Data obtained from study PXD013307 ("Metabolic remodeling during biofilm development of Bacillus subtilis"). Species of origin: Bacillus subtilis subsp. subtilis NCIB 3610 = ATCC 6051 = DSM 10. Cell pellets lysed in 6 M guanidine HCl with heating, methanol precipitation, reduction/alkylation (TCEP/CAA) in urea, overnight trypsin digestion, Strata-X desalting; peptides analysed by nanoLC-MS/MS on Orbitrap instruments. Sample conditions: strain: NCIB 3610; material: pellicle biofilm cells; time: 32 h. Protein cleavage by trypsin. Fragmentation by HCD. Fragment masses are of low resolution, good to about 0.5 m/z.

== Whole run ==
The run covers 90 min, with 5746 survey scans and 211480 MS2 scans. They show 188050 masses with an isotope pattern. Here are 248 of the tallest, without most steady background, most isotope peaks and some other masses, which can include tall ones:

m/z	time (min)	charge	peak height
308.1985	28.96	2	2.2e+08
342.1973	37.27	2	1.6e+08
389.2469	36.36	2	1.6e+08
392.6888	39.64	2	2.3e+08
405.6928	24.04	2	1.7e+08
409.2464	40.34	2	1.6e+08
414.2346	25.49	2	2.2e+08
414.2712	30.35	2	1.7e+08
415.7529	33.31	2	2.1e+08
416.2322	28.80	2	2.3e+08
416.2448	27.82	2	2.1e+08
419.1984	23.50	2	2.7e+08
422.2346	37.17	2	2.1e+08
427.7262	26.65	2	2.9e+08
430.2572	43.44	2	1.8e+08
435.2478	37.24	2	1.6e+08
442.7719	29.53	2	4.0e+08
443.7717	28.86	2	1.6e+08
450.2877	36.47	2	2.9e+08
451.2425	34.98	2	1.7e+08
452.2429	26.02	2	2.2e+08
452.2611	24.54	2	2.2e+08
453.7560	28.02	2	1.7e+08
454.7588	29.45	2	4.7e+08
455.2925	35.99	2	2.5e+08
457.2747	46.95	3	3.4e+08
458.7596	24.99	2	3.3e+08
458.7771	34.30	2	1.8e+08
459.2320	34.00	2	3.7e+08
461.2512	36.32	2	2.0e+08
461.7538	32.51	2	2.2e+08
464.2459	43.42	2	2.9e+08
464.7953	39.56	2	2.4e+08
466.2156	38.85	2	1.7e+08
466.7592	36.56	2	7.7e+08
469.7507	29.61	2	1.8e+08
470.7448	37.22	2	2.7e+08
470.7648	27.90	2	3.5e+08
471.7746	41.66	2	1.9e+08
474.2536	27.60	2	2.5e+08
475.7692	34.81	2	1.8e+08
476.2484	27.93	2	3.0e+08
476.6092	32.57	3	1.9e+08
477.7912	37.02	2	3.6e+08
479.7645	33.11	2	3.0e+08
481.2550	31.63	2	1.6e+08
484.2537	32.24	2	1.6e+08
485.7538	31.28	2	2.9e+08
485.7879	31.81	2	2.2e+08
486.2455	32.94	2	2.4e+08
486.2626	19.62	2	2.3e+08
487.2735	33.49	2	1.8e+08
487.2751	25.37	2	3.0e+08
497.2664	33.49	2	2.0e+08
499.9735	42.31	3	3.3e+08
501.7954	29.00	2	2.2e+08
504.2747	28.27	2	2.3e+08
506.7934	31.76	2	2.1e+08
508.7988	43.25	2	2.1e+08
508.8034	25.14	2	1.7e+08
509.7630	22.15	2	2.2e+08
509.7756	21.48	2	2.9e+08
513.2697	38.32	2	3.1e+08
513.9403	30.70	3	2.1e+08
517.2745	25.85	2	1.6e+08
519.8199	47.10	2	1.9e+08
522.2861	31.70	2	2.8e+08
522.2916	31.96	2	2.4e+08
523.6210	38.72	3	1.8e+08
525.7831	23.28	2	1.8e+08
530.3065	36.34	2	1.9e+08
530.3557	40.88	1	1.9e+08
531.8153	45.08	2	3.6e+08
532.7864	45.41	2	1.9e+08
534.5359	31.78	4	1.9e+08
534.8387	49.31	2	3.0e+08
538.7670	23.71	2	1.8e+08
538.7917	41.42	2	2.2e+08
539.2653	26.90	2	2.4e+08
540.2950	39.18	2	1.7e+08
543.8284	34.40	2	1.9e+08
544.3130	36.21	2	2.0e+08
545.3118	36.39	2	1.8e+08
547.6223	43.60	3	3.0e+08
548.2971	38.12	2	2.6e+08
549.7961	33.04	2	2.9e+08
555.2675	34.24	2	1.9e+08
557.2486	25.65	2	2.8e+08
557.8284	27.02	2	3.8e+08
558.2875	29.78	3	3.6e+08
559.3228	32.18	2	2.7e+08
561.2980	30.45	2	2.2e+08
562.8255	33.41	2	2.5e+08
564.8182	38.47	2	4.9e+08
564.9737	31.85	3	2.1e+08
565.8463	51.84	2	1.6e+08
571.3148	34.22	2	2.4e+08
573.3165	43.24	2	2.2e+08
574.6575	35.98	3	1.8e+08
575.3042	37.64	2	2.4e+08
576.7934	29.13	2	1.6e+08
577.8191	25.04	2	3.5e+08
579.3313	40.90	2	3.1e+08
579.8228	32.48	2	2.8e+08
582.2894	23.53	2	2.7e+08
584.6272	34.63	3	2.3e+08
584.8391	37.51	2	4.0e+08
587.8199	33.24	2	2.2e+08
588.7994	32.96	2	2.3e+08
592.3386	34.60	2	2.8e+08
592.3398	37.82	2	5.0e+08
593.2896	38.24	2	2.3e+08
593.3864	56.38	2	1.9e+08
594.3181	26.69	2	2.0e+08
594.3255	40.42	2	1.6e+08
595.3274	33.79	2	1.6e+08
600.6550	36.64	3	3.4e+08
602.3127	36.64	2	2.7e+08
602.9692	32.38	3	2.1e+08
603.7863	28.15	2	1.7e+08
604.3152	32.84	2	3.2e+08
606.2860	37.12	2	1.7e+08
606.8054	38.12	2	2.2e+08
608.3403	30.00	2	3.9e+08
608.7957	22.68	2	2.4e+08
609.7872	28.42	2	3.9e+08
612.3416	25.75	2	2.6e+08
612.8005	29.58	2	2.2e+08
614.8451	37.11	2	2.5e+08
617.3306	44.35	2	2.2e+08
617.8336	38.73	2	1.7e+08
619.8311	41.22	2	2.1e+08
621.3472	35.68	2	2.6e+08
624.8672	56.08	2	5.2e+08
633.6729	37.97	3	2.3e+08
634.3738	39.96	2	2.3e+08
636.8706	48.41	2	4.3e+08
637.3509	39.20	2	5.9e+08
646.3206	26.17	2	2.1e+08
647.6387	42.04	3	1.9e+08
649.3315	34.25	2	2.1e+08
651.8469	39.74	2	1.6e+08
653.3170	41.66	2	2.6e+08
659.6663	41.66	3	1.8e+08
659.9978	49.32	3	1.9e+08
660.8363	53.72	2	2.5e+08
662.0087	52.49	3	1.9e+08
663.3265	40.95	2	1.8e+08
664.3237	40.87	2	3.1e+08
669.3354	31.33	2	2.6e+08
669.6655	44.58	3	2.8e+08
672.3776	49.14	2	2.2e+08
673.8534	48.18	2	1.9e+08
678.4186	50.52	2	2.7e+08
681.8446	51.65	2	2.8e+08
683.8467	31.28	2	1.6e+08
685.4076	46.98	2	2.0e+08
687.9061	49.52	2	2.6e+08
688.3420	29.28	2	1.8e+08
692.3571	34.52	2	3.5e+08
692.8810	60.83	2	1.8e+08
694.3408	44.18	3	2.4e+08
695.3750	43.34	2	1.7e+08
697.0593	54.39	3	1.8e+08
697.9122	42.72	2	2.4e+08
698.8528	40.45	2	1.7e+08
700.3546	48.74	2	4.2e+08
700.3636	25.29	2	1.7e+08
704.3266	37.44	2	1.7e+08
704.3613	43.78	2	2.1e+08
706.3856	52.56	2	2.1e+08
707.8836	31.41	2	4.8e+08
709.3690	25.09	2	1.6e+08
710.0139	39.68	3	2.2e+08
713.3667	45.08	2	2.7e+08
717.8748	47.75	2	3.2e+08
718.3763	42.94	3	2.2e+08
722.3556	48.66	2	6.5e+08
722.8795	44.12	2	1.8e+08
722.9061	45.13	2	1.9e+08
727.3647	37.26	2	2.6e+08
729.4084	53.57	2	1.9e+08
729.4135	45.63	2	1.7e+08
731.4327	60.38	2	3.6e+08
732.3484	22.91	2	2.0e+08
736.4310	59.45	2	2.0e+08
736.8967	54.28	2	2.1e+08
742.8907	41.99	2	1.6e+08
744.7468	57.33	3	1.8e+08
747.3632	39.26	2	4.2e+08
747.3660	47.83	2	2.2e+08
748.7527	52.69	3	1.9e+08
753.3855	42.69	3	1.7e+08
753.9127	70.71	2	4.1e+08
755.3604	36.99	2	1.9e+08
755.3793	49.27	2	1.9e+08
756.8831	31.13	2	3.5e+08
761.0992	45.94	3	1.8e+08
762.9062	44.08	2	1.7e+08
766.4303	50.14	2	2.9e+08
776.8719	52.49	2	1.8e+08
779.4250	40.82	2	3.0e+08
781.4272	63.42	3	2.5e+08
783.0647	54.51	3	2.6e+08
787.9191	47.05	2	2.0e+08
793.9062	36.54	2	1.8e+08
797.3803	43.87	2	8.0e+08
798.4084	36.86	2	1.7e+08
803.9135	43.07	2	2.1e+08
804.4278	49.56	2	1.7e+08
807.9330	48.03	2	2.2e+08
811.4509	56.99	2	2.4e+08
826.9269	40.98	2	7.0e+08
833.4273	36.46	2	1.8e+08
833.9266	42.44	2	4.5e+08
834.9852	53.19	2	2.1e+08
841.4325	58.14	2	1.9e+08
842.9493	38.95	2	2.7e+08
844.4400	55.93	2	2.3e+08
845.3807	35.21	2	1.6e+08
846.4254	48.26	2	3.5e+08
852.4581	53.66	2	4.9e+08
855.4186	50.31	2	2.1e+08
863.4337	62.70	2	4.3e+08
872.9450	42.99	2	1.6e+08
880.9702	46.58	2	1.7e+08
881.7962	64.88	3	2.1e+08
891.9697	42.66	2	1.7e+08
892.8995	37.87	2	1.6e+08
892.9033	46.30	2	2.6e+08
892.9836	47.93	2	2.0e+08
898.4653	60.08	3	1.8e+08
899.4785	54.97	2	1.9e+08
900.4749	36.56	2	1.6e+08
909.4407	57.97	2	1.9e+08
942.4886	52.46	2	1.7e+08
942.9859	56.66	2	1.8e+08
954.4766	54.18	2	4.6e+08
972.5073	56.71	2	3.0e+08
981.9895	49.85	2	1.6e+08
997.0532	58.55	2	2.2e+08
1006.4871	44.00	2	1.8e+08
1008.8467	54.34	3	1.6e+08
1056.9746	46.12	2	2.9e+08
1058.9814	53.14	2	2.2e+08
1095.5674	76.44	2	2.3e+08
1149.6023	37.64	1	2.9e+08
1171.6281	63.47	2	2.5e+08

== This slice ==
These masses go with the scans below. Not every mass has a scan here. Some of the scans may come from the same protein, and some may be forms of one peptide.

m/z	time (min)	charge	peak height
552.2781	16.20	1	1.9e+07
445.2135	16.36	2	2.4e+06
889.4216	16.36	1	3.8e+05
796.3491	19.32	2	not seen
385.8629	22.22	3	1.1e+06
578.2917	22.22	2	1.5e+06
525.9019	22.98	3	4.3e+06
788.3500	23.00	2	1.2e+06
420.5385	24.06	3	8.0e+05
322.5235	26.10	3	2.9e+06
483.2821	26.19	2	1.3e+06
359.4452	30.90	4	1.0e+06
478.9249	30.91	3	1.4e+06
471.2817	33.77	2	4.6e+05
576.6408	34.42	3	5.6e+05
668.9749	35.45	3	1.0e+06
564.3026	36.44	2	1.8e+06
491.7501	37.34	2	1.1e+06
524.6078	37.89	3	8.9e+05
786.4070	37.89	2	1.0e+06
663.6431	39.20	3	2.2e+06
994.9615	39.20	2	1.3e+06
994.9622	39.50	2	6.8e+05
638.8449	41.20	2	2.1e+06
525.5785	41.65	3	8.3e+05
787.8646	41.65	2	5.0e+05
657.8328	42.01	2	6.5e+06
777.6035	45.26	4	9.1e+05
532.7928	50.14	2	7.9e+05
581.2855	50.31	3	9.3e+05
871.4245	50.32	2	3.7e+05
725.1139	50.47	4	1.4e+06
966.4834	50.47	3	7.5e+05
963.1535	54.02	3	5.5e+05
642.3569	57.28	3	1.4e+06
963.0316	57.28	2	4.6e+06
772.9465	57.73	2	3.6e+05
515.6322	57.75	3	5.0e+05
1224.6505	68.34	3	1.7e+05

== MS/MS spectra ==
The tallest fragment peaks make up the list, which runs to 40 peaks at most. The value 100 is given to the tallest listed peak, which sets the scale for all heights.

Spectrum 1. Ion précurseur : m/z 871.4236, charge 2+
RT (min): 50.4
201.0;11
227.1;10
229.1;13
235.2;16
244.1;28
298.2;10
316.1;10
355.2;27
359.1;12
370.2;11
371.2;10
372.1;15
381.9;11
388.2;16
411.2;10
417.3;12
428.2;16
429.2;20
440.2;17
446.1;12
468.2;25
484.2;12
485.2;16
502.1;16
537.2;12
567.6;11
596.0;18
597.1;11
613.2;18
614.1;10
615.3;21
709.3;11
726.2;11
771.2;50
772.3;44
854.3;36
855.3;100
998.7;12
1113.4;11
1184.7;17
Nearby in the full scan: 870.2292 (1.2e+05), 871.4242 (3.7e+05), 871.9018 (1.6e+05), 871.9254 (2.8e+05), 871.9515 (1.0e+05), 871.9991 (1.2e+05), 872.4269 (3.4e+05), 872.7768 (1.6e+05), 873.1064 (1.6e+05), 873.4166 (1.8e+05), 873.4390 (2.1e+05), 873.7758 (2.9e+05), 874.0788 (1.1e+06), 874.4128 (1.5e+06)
Ion assignments: 227.1 = b2-NH3, 244.1 = b2, 359.1 = b3, 372.1 = y3-H2O, 428.2 = b4-H2O, 429.2 = b4-NH3, 446.1 = b4, 537.2 = y4, 613.2 = b6-NH3, 771.2 = y6
Candidates:
- DQDSLADIIPHFQDK (fairly confident)
Source protein: Small ribosomal subunit biogenesis GTPase RsgA (rsgA, O34530)

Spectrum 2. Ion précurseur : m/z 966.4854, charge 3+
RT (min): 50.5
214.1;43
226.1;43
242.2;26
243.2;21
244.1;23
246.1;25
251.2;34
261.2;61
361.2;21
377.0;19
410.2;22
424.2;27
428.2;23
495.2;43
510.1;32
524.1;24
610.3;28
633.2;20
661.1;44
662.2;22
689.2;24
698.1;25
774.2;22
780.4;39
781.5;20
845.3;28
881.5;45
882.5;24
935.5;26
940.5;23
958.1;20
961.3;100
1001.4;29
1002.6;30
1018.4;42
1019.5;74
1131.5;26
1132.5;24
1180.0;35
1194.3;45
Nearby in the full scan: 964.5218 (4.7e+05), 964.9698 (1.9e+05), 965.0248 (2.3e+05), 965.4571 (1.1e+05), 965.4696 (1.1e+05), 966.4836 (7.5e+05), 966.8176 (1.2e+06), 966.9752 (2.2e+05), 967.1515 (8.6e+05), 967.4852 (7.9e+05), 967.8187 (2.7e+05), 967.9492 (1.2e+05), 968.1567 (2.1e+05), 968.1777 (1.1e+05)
Ion assignments: 214.1 = a2, 242.2 = b2, 244.1 = y2-NH3, 261.2 = y2, 410.2 = b4-H2O, 424.2 = y3, 428.2 = b4, 495.2 = y4, 510.1 = b10++ or y9++, 524.1 = b5-NH3, 610.3 = y5, 698.1 = b13++, 780.4 = y7, 781.5 = y7 isotope, 845.3 = b8-NH3, 881.5 = y8, 882.5 = y8 isotope, 940.5 = y16++ or b17++, 1001.4 = y9-NH3 or b10-NH3, 1018.4 = y9 or y18++, 1131.5 = y10
Candidates:
- QIGELHLAGVC[Carbamidomethyl]TDIC[Carbamidomethyl]VLHTAVDAYNK (fairly confident)
Source protein: Uncharacterized isochorismatase family protein PncA (pncA, O32091)

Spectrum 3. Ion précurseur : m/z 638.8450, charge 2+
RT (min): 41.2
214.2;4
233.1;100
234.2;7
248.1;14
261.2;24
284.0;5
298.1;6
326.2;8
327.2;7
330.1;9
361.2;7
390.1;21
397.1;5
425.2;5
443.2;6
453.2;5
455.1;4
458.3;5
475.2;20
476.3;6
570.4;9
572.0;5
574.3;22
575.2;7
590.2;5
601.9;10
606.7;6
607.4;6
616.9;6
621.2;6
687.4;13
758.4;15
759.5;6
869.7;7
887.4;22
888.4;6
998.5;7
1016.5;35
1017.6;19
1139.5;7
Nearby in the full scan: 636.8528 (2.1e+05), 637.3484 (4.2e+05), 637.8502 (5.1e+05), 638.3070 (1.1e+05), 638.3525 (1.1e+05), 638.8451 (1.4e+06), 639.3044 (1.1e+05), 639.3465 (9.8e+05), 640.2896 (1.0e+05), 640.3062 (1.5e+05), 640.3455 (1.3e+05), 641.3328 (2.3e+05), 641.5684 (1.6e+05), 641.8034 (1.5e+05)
Ion assignments: 233.1 = a2, 248.1 = y2, 261.2 = b2, 361.2 = y3, 390.1 = b3, 458.3 = y4-NH3, 475.2 = y4, 476.3 = y4 isotope, 574.3 = y5, 575.2 = y5 isotope, 590.2 = b5, 687.4 = y6, 758.4 = y7, 759.5 = y7 isotope, 887.4 = y8, 998.5 = y9-H2O, 1016.5 = y9, 1017.6 = y9 isotope
Candidates:
- M[Oxidation]IEEAIVNLTK (confident)
Source protein: Uncharacterized isochorismatase family protein PncA (pncA, O32091)

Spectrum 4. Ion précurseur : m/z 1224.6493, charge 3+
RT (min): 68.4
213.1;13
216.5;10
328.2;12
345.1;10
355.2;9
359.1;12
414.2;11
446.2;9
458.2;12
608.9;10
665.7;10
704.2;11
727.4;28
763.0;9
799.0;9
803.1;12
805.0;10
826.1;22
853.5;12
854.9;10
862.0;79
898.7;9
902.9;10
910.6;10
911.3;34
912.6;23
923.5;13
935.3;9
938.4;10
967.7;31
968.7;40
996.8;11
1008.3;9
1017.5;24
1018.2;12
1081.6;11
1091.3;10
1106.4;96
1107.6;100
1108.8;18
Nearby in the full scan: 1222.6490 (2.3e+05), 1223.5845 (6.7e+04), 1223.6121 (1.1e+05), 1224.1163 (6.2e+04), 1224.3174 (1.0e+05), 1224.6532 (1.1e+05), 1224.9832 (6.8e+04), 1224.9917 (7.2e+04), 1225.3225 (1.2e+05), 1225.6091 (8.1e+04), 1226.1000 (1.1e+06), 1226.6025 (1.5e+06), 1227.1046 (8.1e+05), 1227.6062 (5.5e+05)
Ion assignments: 345.1 = b3, 458.2 = b4, 727.4 = b6, 826.1 = b14++, 911.3 = b16++, 967.7 = b17++, 1017.5 = b9-NH3 or b18++, 1081.6 = b19-H2O++, 1106.4 = y10
Candidates:
- TNELIRPPIC[Carbamidomethyl]NVDQAVLVFSAVQPSFSTALLDR as its M+1 isotope (tentative)
- TNELIRPPIC[Carbamidomethyl]N[Deamidated]VDQAVLVFSAVQPSFSTALLDR (doubtful)
- TNELIRPPIC[Carbamidomethyl]NVDQ[Deamidated]AVLVFSAVQPSFSTALLDR (doubtful)
Source protein: Small ribosomal subunit biogenesis GTPase RsgA (rsgA, O34530)

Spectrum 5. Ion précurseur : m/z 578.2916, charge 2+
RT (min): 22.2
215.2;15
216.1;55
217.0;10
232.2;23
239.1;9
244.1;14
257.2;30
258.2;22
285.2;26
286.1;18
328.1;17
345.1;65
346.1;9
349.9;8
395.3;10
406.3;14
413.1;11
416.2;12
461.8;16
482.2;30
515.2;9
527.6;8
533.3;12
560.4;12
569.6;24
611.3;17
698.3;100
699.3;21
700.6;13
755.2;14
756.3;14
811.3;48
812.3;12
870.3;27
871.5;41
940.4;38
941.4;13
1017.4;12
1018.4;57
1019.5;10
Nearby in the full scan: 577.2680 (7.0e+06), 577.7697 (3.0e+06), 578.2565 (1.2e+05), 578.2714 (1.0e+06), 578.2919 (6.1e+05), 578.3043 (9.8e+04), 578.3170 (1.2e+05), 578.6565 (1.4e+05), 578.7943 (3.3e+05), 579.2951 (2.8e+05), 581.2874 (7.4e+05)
Ion assignments: 216.1 = b2, 232.2 = y2, 328.1 = b3-NH3 or y3-NH3, 345.1 = b3 or y3, 349.9 = y6++, 406.3 = y7++ or b7++, 482.2 = y4, 611.3 = y5, 698.3 = y6, 699.3 = y6 isotope, 811.3 = y7 or b7, 940.4 = y8, 941.4 = y8 isotope
Candidates:
- TNEISEHLGR (confident)
Source protein: Small ribosomal subunit biogenesis GTPase RsgA (rsgA, O34530)

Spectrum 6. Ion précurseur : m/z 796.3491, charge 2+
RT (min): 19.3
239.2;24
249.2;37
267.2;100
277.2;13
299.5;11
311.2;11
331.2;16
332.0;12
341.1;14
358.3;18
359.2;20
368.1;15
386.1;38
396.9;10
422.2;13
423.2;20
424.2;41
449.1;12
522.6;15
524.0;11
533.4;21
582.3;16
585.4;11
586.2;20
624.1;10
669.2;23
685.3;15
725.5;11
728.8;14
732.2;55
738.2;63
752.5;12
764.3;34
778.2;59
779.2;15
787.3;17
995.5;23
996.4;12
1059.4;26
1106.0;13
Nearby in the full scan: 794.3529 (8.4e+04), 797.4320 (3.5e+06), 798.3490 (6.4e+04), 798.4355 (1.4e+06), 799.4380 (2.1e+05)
Ion assignments: 239.2 = a2, 249.2 = b2-H2O, 267.2 = b2, 386.1 = b3-H2O, 422.2 = b7++, 423.2 = y3, 533.4 = b4, 585.4 = b9++, 586.2 = y4, 732.2 = y5-NH3, 787.3 = prec-H2O++, 1059.4 = y8
Candidates:
- HEHEPNVYYM[Oxidation]EK (fairly confident)
Source protein: Uncharacterized isochorismatase family protein PncA (pncA, O32091)

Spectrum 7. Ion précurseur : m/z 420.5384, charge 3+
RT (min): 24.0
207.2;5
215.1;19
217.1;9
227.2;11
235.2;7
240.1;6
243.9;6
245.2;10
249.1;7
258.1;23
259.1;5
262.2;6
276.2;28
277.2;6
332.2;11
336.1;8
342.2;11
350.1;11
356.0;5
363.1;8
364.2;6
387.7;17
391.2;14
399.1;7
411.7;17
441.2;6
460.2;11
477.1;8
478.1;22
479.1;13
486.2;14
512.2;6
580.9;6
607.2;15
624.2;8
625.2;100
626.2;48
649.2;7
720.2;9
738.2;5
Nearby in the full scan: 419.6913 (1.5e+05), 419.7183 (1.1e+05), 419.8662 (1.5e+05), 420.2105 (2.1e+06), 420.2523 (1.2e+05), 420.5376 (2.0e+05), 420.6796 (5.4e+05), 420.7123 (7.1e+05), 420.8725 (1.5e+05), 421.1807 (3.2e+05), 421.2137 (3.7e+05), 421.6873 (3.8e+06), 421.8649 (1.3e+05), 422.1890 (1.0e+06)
Ion assignments: nothing assigned
Candidates: unknown

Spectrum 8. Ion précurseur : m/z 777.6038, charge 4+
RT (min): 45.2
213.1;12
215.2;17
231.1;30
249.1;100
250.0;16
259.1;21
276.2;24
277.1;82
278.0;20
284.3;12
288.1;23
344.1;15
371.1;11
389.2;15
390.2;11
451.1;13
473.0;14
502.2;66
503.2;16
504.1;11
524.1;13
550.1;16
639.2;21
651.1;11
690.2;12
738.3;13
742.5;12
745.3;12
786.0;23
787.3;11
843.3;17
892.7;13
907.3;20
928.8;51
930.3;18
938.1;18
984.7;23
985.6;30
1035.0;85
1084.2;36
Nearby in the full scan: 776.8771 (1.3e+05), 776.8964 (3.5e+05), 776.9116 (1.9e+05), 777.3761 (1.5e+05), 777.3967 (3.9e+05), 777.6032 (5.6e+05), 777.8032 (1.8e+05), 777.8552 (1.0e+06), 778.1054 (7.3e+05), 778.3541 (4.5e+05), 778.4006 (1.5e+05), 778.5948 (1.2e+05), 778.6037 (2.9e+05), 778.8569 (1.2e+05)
Ion assignments: 249.1 = a2, 259.1 = b2-H2O or y2-NH3, 276.2 = y2, 277.1 = b2, 502.2 = y4, 503.2 = y4 isotope, 639.2 = y5, 690.2 = y18+++, 742.5 = y12++, 786.0 = y13++, 843.3 = y14++, 928.8 = y16++, 930.3 = y7, 1084.2 = y19++
Candidates:
- EFITN[Deamidated]GDYVVLAVDSHDEGDQYHPETR (tentative)
Source protein: Uncharacterized isochorismatase family protein PncA (pncA, O32091), if the peptide is right

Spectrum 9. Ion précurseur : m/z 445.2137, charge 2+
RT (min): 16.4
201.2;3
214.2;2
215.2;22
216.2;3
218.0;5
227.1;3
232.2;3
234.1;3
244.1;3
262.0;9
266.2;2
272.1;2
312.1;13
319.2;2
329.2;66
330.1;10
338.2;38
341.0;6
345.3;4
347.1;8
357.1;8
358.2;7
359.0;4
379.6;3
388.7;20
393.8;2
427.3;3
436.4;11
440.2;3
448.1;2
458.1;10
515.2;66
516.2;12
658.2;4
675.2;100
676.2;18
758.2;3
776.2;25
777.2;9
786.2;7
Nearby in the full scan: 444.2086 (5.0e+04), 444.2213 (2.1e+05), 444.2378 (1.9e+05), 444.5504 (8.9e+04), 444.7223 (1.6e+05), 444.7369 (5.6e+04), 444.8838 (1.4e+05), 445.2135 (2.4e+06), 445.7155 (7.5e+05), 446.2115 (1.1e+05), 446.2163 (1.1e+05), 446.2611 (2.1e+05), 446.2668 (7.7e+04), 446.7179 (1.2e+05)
Ion assignments: 214.2 = y2-H2O, 215.2 = b2, 232.2 = y2, 312.1 = y3-NH3, 329.2 = y3, 338.2 = y6++, 347.1 = a3, 357.1 = b3-H2O, 388.7 = y7++, 436.4 = prec-H2O++, 440.2 = y4-H2O, 458.1 = y4, 515.2 = y5, 516.2 = y5 isotope, 675.2 = y6, 676.2 = y6 isotope, 758.2 = y7-H2O, 776.2 = y7, 777.2 = y7 isotope
Candidates:
- LTC[Carbamidomethyl]GEPGR (confident)
Source protein: Uncharacterized isochorismatase family protein PncA (pncA, O32091)

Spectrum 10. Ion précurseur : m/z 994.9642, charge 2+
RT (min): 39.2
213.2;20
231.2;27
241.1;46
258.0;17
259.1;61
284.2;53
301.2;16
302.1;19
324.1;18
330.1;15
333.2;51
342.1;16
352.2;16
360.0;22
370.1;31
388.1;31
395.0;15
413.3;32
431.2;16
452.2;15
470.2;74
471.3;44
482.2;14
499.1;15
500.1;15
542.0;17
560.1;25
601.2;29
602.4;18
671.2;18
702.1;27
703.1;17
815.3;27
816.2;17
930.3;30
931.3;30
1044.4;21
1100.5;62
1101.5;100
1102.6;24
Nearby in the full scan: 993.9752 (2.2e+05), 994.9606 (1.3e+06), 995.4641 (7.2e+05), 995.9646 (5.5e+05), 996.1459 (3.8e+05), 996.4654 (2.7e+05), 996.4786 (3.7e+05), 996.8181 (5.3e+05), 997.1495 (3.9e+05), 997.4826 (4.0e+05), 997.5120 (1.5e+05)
Ion assignments: 258.0 = y2-H2O, 259.1 = y2-NH3, 302.1 = b3, 333.2 = y3, 431.2 = b4, 452.2 = y4-H2O, 470.2 = y4, 560.1 = b5, 601.2 = y5, 671.2 = b6-H2O, 815.3 = y7, 816.2 = y7 isotope, 930.3 = y8, 1100.5 = y10
Candidates:
- ATEEEESLGLDLTMHGEK (confident)
Source protein: Ammonium transporter (nrgA, Q07429)

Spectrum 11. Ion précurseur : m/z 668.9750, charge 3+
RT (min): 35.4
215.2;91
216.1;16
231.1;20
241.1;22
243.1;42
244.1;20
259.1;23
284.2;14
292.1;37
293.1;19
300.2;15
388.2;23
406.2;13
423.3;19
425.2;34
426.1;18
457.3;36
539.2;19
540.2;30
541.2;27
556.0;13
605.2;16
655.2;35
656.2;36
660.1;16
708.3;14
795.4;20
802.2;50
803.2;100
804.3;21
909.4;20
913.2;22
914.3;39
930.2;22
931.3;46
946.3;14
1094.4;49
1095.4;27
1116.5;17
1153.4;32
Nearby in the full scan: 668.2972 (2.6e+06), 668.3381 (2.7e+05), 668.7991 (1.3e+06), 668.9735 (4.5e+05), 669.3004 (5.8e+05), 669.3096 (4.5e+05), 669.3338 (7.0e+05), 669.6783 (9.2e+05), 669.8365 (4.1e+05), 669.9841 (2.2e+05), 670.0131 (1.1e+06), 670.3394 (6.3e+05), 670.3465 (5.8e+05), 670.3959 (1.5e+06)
Ion assignments: 259.1 = y2-NH3, 284.2 = b3-H2O, 930.2 = b17++, 946.3 = y8 or b9, 1116.5 = y10
Candidates:
- ATEEEESLGLDLTM[Oxidation]HGEK (tentative)
Source protein: Ammonium transporter (nrgA, Q07429), if the peptide is right

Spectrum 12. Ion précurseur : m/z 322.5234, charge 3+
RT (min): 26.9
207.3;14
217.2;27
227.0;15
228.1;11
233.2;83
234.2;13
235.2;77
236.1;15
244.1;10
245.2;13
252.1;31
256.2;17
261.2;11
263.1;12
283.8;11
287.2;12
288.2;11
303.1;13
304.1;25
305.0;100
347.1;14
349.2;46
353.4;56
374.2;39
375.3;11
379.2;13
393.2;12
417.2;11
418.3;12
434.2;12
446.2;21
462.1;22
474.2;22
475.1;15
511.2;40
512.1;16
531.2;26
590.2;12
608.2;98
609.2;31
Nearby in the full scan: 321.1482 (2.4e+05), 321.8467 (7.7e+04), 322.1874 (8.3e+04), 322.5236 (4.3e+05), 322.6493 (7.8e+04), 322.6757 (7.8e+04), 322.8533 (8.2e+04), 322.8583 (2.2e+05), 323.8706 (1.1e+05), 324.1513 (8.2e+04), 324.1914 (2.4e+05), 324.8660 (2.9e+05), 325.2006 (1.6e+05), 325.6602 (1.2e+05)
Ion assignments: 233.2 = a2, 256.2 = y4++, 261.2 = b2, 305.0 = y5++, 353.4 = y6++, 374.2 = y3, 375.3 = y3 isotope, 511.2 = y4, 512.1 = y4 isotope, 608.2 = y5, 609.2 = y5 isotope
Candidates:
- LFPPHNIK (confident)
Source protein: Uncharacterized isochorismatase family protein PncA (pncA, O32091)

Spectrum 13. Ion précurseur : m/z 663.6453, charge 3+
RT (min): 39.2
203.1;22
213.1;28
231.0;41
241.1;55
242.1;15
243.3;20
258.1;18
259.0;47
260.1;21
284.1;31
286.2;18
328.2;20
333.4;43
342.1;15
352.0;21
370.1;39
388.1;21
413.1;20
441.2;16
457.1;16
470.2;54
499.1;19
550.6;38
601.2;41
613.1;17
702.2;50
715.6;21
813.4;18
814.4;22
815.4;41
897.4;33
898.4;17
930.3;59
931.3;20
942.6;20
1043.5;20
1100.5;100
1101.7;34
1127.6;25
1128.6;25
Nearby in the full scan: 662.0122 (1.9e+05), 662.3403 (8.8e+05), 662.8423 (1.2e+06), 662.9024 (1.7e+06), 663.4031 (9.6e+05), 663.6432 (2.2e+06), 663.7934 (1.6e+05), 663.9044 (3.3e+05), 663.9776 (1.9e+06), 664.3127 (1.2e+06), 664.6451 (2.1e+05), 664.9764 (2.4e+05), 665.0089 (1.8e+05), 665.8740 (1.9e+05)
The same neutral mass as scan 10, at another charge and at about the same time. Shared peaks include that scan's y4, y5, y7, y8 and y10.
Ion assignments: 258.1 = y2-H2O, 259.0 = y2-NH3, 284.1 = b3-H2O, 352.0 = y6++, 413.1 = b4-H2O, 470.2 = y4, 550.6 = y10++, 601.2 = y5, 702.2 = y6, 715.6 = y13++, 815.4 = y7, 930.3 = y8, 931.3 = y8 isotope, 1043.5 = y9, 1100.5 = y10
Candidates:
- ATEEEESLGLDLTMHGEK (confident)
Source protein: Ammonium transporter (nrgA, Q07429)

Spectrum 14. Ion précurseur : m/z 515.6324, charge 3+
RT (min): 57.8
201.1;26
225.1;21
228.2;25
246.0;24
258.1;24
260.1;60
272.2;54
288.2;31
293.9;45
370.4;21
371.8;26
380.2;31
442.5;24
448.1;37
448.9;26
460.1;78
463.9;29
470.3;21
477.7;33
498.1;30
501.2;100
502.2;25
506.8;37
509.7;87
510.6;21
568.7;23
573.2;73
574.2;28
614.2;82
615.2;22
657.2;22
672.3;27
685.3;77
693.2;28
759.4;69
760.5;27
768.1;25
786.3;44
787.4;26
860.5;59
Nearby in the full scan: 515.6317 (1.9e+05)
Ion assignments: 258.1 = b2, 260.1 = y2, 380.2 = y6++, 460.1 = y4, 477.7 = b8-H2O++, 501.2 = b4, 502.2 = b4 isotope, 509.7 = prec-H2O+++, 573.2 = y5, 574.2 = y5 isotope, 614.2 = b5, 615.2 = b5 isotope, 685.3 = b6, 759.4 = y6, 760.5 = y6 isotope, 786.3 = b7, 787.4 = b7 isotope, 860.5 = y7
Candidates:
- TRQDLATWLSLLK (confident)
Source protein: Putative teichuronic acid biosynthesis glycosyltransferase TuaG (tuaG, O32268)

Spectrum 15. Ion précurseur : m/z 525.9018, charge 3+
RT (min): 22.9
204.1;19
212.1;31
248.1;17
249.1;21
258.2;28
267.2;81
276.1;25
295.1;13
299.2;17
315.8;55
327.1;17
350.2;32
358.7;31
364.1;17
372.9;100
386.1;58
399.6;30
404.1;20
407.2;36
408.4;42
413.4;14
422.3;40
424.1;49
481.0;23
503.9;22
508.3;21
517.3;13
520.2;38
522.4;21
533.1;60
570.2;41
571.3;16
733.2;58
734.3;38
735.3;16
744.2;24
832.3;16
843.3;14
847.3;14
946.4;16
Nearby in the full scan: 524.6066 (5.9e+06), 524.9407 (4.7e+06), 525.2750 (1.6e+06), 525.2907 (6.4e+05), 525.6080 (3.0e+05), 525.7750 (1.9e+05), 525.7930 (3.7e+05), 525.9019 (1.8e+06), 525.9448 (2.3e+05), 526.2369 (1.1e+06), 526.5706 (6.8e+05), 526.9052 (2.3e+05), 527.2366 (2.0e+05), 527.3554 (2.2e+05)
Relative to scan 6, the neutral mass is about 16.00 Da lighter. The peaks in common include that scan's b4 and b7++. Shifted by that mass: scan 6's y3 to 407.2, y4 to 570.2.
Ion assignments: 204.1 = y3++, 249.1 = b2-H2O, 258.2 = y2-H2O or b4-H2O++, 267.2 = b4++ or b2, 276.1 = y2, 315.8 = b5++, 364.1 = b6-NH3++ or b6-H2O++, 372.9 = b6++, 386.1 = b3-H2O, 404.1 = b3, 407.2 = y3, 422.3 = b7++, 503.9 = b8++, 520.2 = prec-H2O+++, 522.4 = y8++, 533.1 = b4, 570.2 = y4, 571.3 = y4 isotope, 733.2 = y5, 744.2 = b6, 832.3 = y6, 843.3 = b7, 946.4 = y7
Candidates:
- HEHEPNVYYMEK (confident)
Source protein: Uncharacterized isochorismatase family protein PncA (pncA, O32091)

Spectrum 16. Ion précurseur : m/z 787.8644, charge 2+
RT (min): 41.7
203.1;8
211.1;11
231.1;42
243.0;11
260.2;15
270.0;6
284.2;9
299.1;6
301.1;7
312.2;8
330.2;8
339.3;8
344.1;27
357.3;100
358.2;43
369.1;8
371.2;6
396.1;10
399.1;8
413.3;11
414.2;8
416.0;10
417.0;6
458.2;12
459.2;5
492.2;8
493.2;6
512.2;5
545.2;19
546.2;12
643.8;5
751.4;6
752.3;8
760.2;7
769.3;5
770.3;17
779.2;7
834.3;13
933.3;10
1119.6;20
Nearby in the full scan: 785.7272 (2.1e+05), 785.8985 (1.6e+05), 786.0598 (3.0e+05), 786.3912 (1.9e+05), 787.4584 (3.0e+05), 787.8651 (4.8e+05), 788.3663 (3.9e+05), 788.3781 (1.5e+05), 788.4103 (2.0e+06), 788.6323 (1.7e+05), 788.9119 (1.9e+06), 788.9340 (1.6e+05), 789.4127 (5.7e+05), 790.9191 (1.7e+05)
Ion assignments: 243.0 = y2-NH3, 260.2 = y2, 371.2 = y3-H2O, 399.1 = b3-NH3, 416.0 = b3, 751.4 = y6-NH3
Candidates:
- YDHYVEFMTEIK (tentative)
Source protein: Small ribosomal subunit biogenesis GTPase RsgA (rsgA, O34530), if the peptide is right

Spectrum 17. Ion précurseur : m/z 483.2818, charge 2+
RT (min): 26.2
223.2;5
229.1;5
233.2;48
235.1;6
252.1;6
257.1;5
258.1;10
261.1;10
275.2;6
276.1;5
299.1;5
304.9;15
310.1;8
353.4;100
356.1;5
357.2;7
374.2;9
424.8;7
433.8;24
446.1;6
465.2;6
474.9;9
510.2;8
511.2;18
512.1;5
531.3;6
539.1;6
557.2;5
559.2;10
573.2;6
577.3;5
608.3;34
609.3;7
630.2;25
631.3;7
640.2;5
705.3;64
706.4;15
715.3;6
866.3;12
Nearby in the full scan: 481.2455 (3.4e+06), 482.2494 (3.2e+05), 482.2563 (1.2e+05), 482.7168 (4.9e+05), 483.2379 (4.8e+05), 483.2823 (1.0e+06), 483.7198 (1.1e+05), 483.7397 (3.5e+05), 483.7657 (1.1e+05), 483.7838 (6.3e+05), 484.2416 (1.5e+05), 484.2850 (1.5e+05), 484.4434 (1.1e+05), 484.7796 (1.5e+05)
Same neutral mass as scan 12, in a different charge state. Shared peaks include scan 12's b2, y3, y4, y5, y5++ and y6++.
Ion assignments: 233.2 = a2, 261.1 = b2, 304.9 = y5++, 353.4 = y6++, 356.1 = y3-H2O, 357.2 = y3-NH3, 374.2 = y3, 511.2 = y4, 512.1 = y4 isotope, 608.3 = y5, 609.3 = y5 isotope, 705.3 = y6, 706.4 = y6 isotope
Candidates:
- LFPPHNIK (confident)
Source protein: Uncharacterized isochorismatase family protein PncA (pncA, O32091)

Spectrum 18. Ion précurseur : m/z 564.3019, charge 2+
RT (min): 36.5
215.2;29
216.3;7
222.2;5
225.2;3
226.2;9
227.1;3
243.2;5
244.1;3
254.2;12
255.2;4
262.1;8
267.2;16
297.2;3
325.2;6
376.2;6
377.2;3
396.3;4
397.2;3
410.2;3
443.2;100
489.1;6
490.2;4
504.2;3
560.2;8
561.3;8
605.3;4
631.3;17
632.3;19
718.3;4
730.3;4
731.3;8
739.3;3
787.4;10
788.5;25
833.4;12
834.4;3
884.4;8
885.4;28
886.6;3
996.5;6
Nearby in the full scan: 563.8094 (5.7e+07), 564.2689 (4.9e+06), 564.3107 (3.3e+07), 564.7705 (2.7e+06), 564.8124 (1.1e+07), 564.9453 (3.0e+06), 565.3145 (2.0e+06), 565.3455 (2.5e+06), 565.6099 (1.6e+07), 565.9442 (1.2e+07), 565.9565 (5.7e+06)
Ion assignments: nothing assigned
Candidates: unidentified

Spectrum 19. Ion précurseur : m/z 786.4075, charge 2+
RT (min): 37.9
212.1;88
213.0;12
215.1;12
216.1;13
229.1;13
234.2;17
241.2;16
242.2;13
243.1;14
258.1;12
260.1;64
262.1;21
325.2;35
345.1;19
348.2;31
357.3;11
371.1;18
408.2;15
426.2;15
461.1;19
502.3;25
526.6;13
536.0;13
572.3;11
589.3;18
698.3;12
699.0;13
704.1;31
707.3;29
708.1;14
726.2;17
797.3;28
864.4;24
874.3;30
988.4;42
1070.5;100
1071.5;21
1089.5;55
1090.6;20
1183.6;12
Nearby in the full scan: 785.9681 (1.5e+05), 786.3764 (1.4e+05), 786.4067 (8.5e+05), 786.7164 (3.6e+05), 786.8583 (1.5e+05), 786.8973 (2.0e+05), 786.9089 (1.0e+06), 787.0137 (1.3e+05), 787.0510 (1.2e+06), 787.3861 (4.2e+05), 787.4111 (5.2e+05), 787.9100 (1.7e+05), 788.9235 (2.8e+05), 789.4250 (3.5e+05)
Ion assignments: 243.1 = y2-NH3, 258.1 = b2, 260.1 = y2, 371.1 = y3-H2O, 502.3 = y4, 698.3 = a6, 726.2 = b6, 797.3 = b7, 1070.5 = b10, 1071.5 = b10 isotope, 1183.6 = b11
Candidates:
- TRYSAFAGTDLELK (fairly confident)
- GTPNLTNGLDQLNSK (doubtful)
More than one sequence is compatible with the scan.
Source protein: Uncharacterized isochorismatase family protein PncA (pncA, O32091)

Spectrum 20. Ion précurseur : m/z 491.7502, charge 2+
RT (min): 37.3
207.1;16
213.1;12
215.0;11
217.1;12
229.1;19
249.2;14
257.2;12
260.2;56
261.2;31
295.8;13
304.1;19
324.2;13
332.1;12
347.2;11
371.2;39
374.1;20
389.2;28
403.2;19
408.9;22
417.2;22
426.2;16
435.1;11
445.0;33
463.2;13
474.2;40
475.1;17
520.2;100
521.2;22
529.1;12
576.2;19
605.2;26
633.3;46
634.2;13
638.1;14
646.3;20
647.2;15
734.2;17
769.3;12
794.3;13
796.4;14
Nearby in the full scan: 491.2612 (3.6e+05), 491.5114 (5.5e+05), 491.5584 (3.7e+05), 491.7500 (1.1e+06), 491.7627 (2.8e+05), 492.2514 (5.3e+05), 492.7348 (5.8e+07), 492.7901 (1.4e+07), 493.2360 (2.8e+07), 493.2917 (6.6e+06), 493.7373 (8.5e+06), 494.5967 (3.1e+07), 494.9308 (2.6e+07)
Ion assignments: 260.2 = y2, 332.1 = b3-H2O, 371.2 = y3-H2O, 389.2 = y3, 463.2 = b4, 520.2 = y4, 521.2 = y4 isotope, 576.2 = b5-H2O, 633.3 = y5, 634.2 = y5 isotope, 796.4 = y6
Candidates:
- EGYLMEIK (confident)
Source protein: Small ribosomal subunit biogenesis GTPase RsgA (rsgA, O34530)

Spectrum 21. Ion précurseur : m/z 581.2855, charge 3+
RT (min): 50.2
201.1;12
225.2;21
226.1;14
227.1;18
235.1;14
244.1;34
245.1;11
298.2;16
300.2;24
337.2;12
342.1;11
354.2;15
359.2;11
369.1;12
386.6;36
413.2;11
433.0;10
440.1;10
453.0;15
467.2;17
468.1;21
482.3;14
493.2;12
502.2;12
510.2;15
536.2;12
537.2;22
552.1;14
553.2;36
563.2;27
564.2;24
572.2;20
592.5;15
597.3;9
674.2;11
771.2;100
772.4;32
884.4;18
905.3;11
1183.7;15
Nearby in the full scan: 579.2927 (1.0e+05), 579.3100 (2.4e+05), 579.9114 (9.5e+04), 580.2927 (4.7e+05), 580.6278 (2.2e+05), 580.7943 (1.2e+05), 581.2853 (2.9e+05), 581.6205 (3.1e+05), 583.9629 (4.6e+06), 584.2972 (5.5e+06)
Same neutral mass as scan 1, at another charge and at about the same time. Recurring here: scan 1's b2, b3, y4 and y6.
Ion assignments: 244.1 = b2, 342.1 = b3-NH3, 359.2 = b3, 386.6 = y6++, 433.0 = y11+++, 537.2 = y4, 592.5 = y10++, 674.2 = y5, 771.2 = y6, 772.4 = y6 isotope, 884.4 = y7, 1183.7 = y10
Candidates:
- DQDSLADIIPHFQDK (confident)
Source protein: Small ribosomal subunit biogenesis GTPase RsgA (rsgA, O34530)

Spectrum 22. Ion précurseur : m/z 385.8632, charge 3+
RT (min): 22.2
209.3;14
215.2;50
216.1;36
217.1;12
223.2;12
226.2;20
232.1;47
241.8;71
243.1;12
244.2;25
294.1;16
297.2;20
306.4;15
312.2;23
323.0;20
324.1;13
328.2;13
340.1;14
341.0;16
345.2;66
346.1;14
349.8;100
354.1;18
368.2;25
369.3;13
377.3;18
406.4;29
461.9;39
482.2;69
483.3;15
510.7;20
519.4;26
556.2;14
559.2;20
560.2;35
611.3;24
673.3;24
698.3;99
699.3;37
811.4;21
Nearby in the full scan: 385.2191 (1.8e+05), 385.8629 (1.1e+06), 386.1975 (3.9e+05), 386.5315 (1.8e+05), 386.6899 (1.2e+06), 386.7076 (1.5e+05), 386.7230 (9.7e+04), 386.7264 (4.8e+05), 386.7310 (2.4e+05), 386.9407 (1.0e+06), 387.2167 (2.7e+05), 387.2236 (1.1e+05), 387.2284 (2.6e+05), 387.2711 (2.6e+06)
Same neutral mass as scan 5, in a different charge state and at about the same time. Shared peaks include scan 5's y2, y4, y5, y6 and y6++.
Ion assignments: 232.1 = y2, 241.8 = y4++, 297.2 = y5-H2O++, 306.4 = y5++, 328.2 = y3-NH3 or b3-NH3, 345.2 = y3 or b3, 349.8 = y6++, 406.4 = y7++ or b7++, 482.2 = y4, 483.3 = y4 isotope, 611.3 = y5, 698.3 = y6, 699.3 = y6 isotope, 811.4 = y7 or b7
Candidates:
- TNEISEHLGR (confident)
Source protein: Small ribosomal subunit biogenesis GTPase RsgA (rsgA, O34530)

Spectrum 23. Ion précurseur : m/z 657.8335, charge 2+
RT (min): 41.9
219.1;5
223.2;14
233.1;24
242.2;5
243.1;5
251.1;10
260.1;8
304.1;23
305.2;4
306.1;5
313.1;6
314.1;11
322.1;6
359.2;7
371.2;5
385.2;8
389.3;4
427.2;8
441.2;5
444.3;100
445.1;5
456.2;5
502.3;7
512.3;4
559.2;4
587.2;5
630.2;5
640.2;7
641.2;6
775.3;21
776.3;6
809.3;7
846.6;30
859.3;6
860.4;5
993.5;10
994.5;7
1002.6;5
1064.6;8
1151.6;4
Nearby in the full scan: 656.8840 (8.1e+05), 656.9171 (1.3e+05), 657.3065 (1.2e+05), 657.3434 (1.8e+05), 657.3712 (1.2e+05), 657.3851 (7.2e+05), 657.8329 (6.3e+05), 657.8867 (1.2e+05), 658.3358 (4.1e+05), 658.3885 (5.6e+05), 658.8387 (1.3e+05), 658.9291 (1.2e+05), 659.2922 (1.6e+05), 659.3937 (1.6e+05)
Ion assignments: 223.2 = a2, 233.1 = b2-H2O, 242.2 = y2-H2O, 251.1 = b2, 260.1 = y2, 304.1 = b3-H2O, 322.1 = b3, 371.2 = y3-H2O, 389.3 = y3, 441.2 = a4, 502.3 = y4, 512.3 = a5, 775.3 = y7, 776.3 = y7 isotope, 846.6 = y8, 993.5 = y9, 994.5 = y9 isotope, 1064.6 = y10, 1151.6 = y11
Candidates:
- YSAFAGTDLELK (confident)
Source protein: Uncharacterized isochorismatase family protein PncA (pncA, O32091)

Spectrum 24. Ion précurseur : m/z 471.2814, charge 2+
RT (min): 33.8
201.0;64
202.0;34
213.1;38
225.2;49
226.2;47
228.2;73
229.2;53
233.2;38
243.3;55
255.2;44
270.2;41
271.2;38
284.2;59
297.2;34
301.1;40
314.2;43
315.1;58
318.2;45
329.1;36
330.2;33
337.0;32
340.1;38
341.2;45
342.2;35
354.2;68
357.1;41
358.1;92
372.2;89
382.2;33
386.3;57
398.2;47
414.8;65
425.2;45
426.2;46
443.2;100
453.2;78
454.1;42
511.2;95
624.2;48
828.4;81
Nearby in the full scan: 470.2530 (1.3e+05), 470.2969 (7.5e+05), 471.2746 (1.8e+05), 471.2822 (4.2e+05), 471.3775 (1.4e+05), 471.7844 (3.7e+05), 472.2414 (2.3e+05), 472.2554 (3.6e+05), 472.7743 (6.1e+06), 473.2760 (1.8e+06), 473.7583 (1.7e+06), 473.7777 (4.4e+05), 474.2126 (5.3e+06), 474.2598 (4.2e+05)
Ion assignments: 284.2 = y2, 318.2 = b3, 386.3 = y6++, 398.2 = y3, 414.8 = y7++, 511.2 = y4, 624.2 = y5, 828.4 = y7
Candidates:
- LGFILNHK (confident)
Source protein: Uncharacterized N-acetyltransferase YjdG (yjdG, O31648)

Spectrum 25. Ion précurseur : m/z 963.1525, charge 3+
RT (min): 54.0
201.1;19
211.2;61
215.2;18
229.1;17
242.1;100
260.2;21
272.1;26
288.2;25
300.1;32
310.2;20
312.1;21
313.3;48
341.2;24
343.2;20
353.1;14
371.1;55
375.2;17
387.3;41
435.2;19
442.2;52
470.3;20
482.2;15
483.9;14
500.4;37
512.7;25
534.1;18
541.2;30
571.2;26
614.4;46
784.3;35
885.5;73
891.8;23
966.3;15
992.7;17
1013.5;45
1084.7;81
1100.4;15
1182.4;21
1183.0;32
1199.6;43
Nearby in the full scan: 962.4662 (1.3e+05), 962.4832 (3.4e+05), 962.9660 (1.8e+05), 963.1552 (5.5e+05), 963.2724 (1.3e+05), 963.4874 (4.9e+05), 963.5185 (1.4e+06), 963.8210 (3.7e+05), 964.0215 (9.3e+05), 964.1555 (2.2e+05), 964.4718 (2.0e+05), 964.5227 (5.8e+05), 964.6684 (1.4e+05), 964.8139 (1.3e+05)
Ion assignments: nothing assigned
Candidates: unknown

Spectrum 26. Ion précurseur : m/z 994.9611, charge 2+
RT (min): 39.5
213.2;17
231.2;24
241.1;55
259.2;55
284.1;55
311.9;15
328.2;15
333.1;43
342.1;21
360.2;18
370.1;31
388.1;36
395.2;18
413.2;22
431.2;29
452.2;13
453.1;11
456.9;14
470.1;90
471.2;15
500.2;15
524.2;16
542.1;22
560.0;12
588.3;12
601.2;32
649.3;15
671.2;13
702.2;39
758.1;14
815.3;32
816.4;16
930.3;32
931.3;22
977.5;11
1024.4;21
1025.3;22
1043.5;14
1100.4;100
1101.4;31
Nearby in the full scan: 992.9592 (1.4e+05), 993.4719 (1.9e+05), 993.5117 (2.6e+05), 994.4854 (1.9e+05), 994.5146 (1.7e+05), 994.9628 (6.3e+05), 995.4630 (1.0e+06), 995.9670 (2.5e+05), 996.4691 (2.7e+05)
The same precursor as scan 10 and at about the same time. Shared peaks include that scan's b4, b5, y3, y4, y5, y7, y8 and y10.
Ion assignments: 284.1 = b3-H2O, 333.1 = y3, 413.2 = b4-H2O, 431.2 = b4, 452.2 = y4-H2O, 470.1 = y4, 471.2 = y4 isotope, 542.1 = b5-H2O, 560.0 = b5, 601.2 = y5, 671.2 = b6-H2O, 702.2 = y6, 758.1 = b7-H2O, 815.3 = y7, 816.4 = y7 isotope, 930.3 = y8, 931.3 = y8 isotope, 1043.5 = y9, 1100.4 = y10, 1101.4 = y10 isotope
Candidates:
- ATEEEESLGLDLTMHGEK (confident)
Source protein: Ammonium transporter (nrgA, Q07429)

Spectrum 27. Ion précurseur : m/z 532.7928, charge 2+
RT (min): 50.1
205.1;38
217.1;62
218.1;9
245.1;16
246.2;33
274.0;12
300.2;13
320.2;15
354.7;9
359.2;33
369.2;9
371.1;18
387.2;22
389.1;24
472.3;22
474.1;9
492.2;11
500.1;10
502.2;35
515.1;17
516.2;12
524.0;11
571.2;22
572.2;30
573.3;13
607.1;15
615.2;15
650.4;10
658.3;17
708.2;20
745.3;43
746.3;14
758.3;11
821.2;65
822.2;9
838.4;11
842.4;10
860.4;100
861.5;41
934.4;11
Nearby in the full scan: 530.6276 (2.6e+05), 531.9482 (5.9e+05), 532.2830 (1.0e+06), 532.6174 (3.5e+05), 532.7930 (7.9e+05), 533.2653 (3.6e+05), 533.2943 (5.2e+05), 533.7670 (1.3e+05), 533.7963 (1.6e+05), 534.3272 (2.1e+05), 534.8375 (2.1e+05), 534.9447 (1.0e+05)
Ion assignments: 205.1 = b2, 246.2 = y2, 320.2 = b3, 359.2 = y3, 389.1 = b4-H2O, 472.3 = y4, 524.0 = prec-H2O++, 658.3 = y5, 745.3 = y6, 746.3 = y6 isotope, 842.4 = y7-H2O, 860.4 = y7, 861.5 = y7 isotope
Candidates:
- GFDSWIIVK (confident)
Source protein: Uncharacterized N-acetyltransferase YjdG (yjdG, O31648)

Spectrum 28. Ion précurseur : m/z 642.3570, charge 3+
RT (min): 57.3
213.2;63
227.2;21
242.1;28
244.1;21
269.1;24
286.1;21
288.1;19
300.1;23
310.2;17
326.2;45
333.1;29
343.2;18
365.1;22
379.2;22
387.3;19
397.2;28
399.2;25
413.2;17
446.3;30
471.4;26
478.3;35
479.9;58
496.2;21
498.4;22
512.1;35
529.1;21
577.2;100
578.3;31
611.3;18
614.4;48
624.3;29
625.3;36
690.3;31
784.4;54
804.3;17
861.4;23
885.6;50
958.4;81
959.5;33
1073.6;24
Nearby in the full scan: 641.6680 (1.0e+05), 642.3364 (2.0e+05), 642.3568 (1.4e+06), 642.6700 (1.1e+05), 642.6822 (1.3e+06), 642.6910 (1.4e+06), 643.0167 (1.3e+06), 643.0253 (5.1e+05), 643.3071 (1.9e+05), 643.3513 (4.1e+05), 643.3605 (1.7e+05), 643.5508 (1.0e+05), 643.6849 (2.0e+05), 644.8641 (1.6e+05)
Ion assignments: 213.2 = b2, 288.1 = y2, 326.2 = b3, 479.9 = y9++, 577.2 = y5, 578.3 = y5 isotope, 625.3 = b6, 690.3 = y6, 804.3 = y7, 861.4 = y8, 958.4 = y9, 959.5 = y9 isotope, 1073.6 = y10
Candidates:
- VLLIDAVQDPGNLGTMIR (confident)
Source protein: 23S rRNA (guanosine(2553)-2'-O)-methyltransferase RlmP (rlmP, P94538)

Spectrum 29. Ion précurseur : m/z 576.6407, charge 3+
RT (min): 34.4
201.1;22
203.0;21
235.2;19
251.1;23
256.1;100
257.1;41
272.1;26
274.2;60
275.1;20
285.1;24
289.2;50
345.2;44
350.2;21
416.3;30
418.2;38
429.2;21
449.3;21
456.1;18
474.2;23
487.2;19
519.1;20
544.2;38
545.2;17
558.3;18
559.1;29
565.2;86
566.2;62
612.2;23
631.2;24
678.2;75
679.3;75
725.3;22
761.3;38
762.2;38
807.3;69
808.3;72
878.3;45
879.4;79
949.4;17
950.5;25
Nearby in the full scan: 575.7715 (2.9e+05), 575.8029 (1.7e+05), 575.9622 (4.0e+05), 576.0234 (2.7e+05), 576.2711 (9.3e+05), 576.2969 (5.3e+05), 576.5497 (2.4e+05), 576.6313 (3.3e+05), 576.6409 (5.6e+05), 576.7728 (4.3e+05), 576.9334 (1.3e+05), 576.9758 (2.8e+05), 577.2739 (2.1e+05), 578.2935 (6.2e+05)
Ion assignments: 251.1 = b2, 345.2 = y3, 350.2 = b3, 416.3 = y4, 449.3 = b4, 487.2 = y5, 544.2 = y6, 545.2 = y6 isotope, 559.1 = y11++, 612.2 = b5, 631.2 = y7, 725.3 = b6, 808.3 = y15++
Candidates:
- IHVVYLEENSGAAVAR (confident)
Source protein: Putative teichuronic acid biosynthesis glycosyltransferase TuaG (tuaG, O32268)

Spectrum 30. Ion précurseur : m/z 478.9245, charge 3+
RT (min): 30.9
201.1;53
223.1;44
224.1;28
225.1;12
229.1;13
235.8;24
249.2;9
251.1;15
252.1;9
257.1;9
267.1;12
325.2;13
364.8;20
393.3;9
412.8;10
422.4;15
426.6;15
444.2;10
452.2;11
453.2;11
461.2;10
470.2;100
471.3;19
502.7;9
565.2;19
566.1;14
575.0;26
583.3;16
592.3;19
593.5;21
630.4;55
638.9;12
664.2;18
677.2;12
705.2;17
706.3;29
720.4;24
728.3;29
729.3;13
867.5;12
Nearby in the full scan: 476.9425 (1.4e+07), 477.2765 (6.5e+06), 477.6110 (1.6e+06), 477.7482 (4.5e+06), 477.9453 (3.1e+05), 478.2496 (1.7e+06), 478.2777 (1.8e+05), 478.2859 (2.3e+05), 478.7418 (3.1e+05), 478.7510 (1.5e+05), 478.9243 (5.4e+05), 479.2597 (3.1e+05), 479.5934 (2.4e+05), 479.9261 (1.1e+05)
Ion assignments: 235.8 = y4++, 257.1 = y2-NH3, 426.6 = b8++, 452.2 = y4-H2O, 470.2 = y4, 471.3 = y4 isotope, 502.7 = y8++, 575.0 = y10++, 583.3 = y5, 638.9 = y11++, 720.4 = y6, 867.5 = y7
Candidates:
- SAQGSHFHIPVVR (confident)
Source protein: 23S rRNA (guanosine(2553)-2'-O)-methyltransferase RlmP (rlmP, P94538)

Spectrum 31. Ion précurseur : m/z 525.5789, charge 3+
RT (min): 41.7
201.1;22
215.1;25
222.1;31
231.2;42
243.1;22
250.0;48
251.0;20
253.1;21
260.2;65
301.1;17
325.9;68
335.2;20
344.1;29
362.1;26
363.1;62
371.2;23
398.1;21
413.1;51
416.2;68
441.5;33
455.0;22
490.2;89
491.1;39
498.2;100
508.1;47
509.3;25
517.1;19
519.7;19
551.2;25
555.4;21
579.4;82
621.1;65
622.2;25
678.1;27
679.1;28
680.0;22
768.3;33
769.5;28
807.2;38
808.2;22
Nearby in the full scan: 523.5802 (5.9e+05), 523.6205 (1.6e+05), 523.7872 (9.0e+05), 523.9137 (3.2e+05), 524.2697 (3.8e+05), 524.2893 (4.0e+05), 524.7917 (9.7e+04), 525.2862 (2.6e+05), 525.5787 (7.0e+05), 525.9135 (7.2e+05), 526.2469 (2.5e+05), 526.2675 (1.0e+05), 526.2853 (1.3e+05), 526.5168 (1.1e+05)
Ion assignments: 243.1 = y2-NH3, 260.2 = y2, 371.2 = y3-H2O, 398.1 = b3-H2O, 416.2 = b3, 490.2 = y4, 491.1 = y4 isotope, 519.7 = prec-H2O+++, 551.2 = a4, 621.1 = y5, 622.2 = y5 isotope, 678.1 = b5, 768.3 = y6, 807.2 = b6, 808.2 = b6 isotope
Candidates:
- YDHYVEFMTEIK (confident)
Source protein: Small ribosomal subunit biogenesis GTPase RsgA (rsgA, O34530)

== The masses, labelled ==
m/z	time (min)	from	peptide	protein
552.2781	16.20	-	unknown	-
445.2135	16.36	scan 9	LTC[Carbamidomethyl]GEPGR	pncA
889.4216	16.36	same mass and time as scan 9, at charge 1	LTC[Carbamidomethyl]GEPGR	pncA
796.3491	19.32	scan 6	HEHEPNVYYM[Oxidation]EK	pncA
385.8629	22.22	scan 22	TNEISEHLGR	rsgA
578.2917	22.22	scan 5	TNEISEHLGR	rsgA
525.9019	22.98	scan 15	HEHEPNVYYMEK	pncA
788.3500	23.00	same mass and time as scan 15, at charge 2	HEHEPNVYYMEK	pncA
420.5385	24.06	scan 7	unknown	-
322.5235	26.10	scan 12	LFPPHNIK	pncA
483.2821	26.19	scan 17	LFPPHNIK	pncA
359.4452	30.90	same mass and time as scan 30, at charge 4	SAQGSHFHIPVVR	rlmP
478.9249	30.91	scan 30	SAQGSHFHIPVVR	rlmP
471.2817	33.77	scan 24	LGFILNHK	yjdG
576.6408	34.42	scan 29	IHVVYLEENSGAAVAR	tuaG
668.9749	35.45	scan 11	ATEEEESLGLDLTM[Oxidation]HGEK (uncertain)	nrgA, if the peptide is right
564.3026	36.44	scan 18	unknown	-
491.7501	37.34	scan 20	EGYLMEIK	rsgA
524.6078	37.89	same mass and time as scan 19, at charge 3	TRYSAFAGTDLELK	pncA
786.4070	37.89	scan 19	TRYSAFAGTDLELK	pncA
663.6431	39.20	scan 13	ATEEEESLGLDLTMHGEK	nrgA
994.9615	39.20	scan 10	ATEEEESLGLDLTMHGEK	nrgA
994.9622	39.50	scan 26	ATEEEESLGLDLTMHGEK	nrgA
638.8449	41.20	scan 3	M[Oxidation]IEEAIVNLTK	pncA
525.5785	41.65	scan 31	YDHYVEFMTEIK	rsgA
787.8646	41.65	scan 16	YDHYVEFMTEIK (uncertain)	rsgA, if the peptide is right
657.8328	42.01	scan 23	YSAFAGTDLELK	pncA
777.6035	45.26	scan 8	EFITN[Deamidated]GDYVVLAVDSHDEGDQYHPETR (only a guess)	pncA, if the peptide is right
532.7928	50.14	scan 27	GFDSWIIVK	yjdG
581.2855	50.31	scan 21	DQDSLADIIPHFQDK	rsgA
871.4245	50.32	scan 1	DQDSLADIIPHFQDK	rsgA
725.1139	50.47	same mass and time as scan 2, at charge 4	QIGELHLAGVC[Carbamidomethyl]TDIC[Carbamidomethyl]VLHTAVDAYNK	pncA
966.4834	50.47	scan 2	QIGELHLAGVC[Carbamidomethyl]TDIC[Carbamidomethyl]VLHTAVDAYNK	pncA
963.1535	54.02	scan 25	unknown	-
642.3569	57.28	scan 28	VLLIDAVQDPGNLGTMIR	rlmP
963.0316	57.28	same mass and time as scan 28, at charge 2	VLLIDAVQDPGNLGTMIR	rlmP
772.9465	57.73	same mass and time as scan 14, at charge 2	TRQDLATWLSLLK	tuaG
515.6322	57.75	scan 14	TRQDLATWLSLLK	tuaG
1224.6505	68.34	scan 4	TNELIRPPIC[Carbamidomethyl]NVDQAVLVFSAVQPSFSTALLDR as its M+1 isotope (modification uncertain)	rsgA

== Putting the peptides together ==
- Scans 1, 4, 5, 20, 21, 22 and 31: 5 peptides of Small ribosomal subunit biogenesis GTPase RsgA (rsgA, O34530). These scans cover residues 57-64, 67-99, 151-165, 192-201 and 281-292 of its 298 residues. Scan 16 may belong here too.
- Scans 2, 3, 6, 9, 12, 15, 17, 19 and 23: 7 peptides of Uncharacterized isochorismatase family protein PncA (pncA, O32091). These scans cover residues 21-39, 67-74, 92-117 and 122-147 of its 183 residues. Scan 8 may belong here too.
- Scans 14 and 29: 2 peptides of Putative teichuronic acid biosynthesis glycosyltransferase TuaG (tuaG, O32268). These scans cover residues 63-78 and 176-188 of its 252 residues.
- Scans 24 and 27: 2 peptides of Uncharacterized N-acetyltransferase YjdG (yjdG, O31648). These scans cover residues 65-73 and 149-156 of its 168 residues.
- Scans 28 and 30: 2 peptides of 23S rRNA (guanosine(2553)-2'-O)-methyltransferase RlmP (rlmP, P94538). These scans cover residues 106-123 and 150-162 of its 248 residues.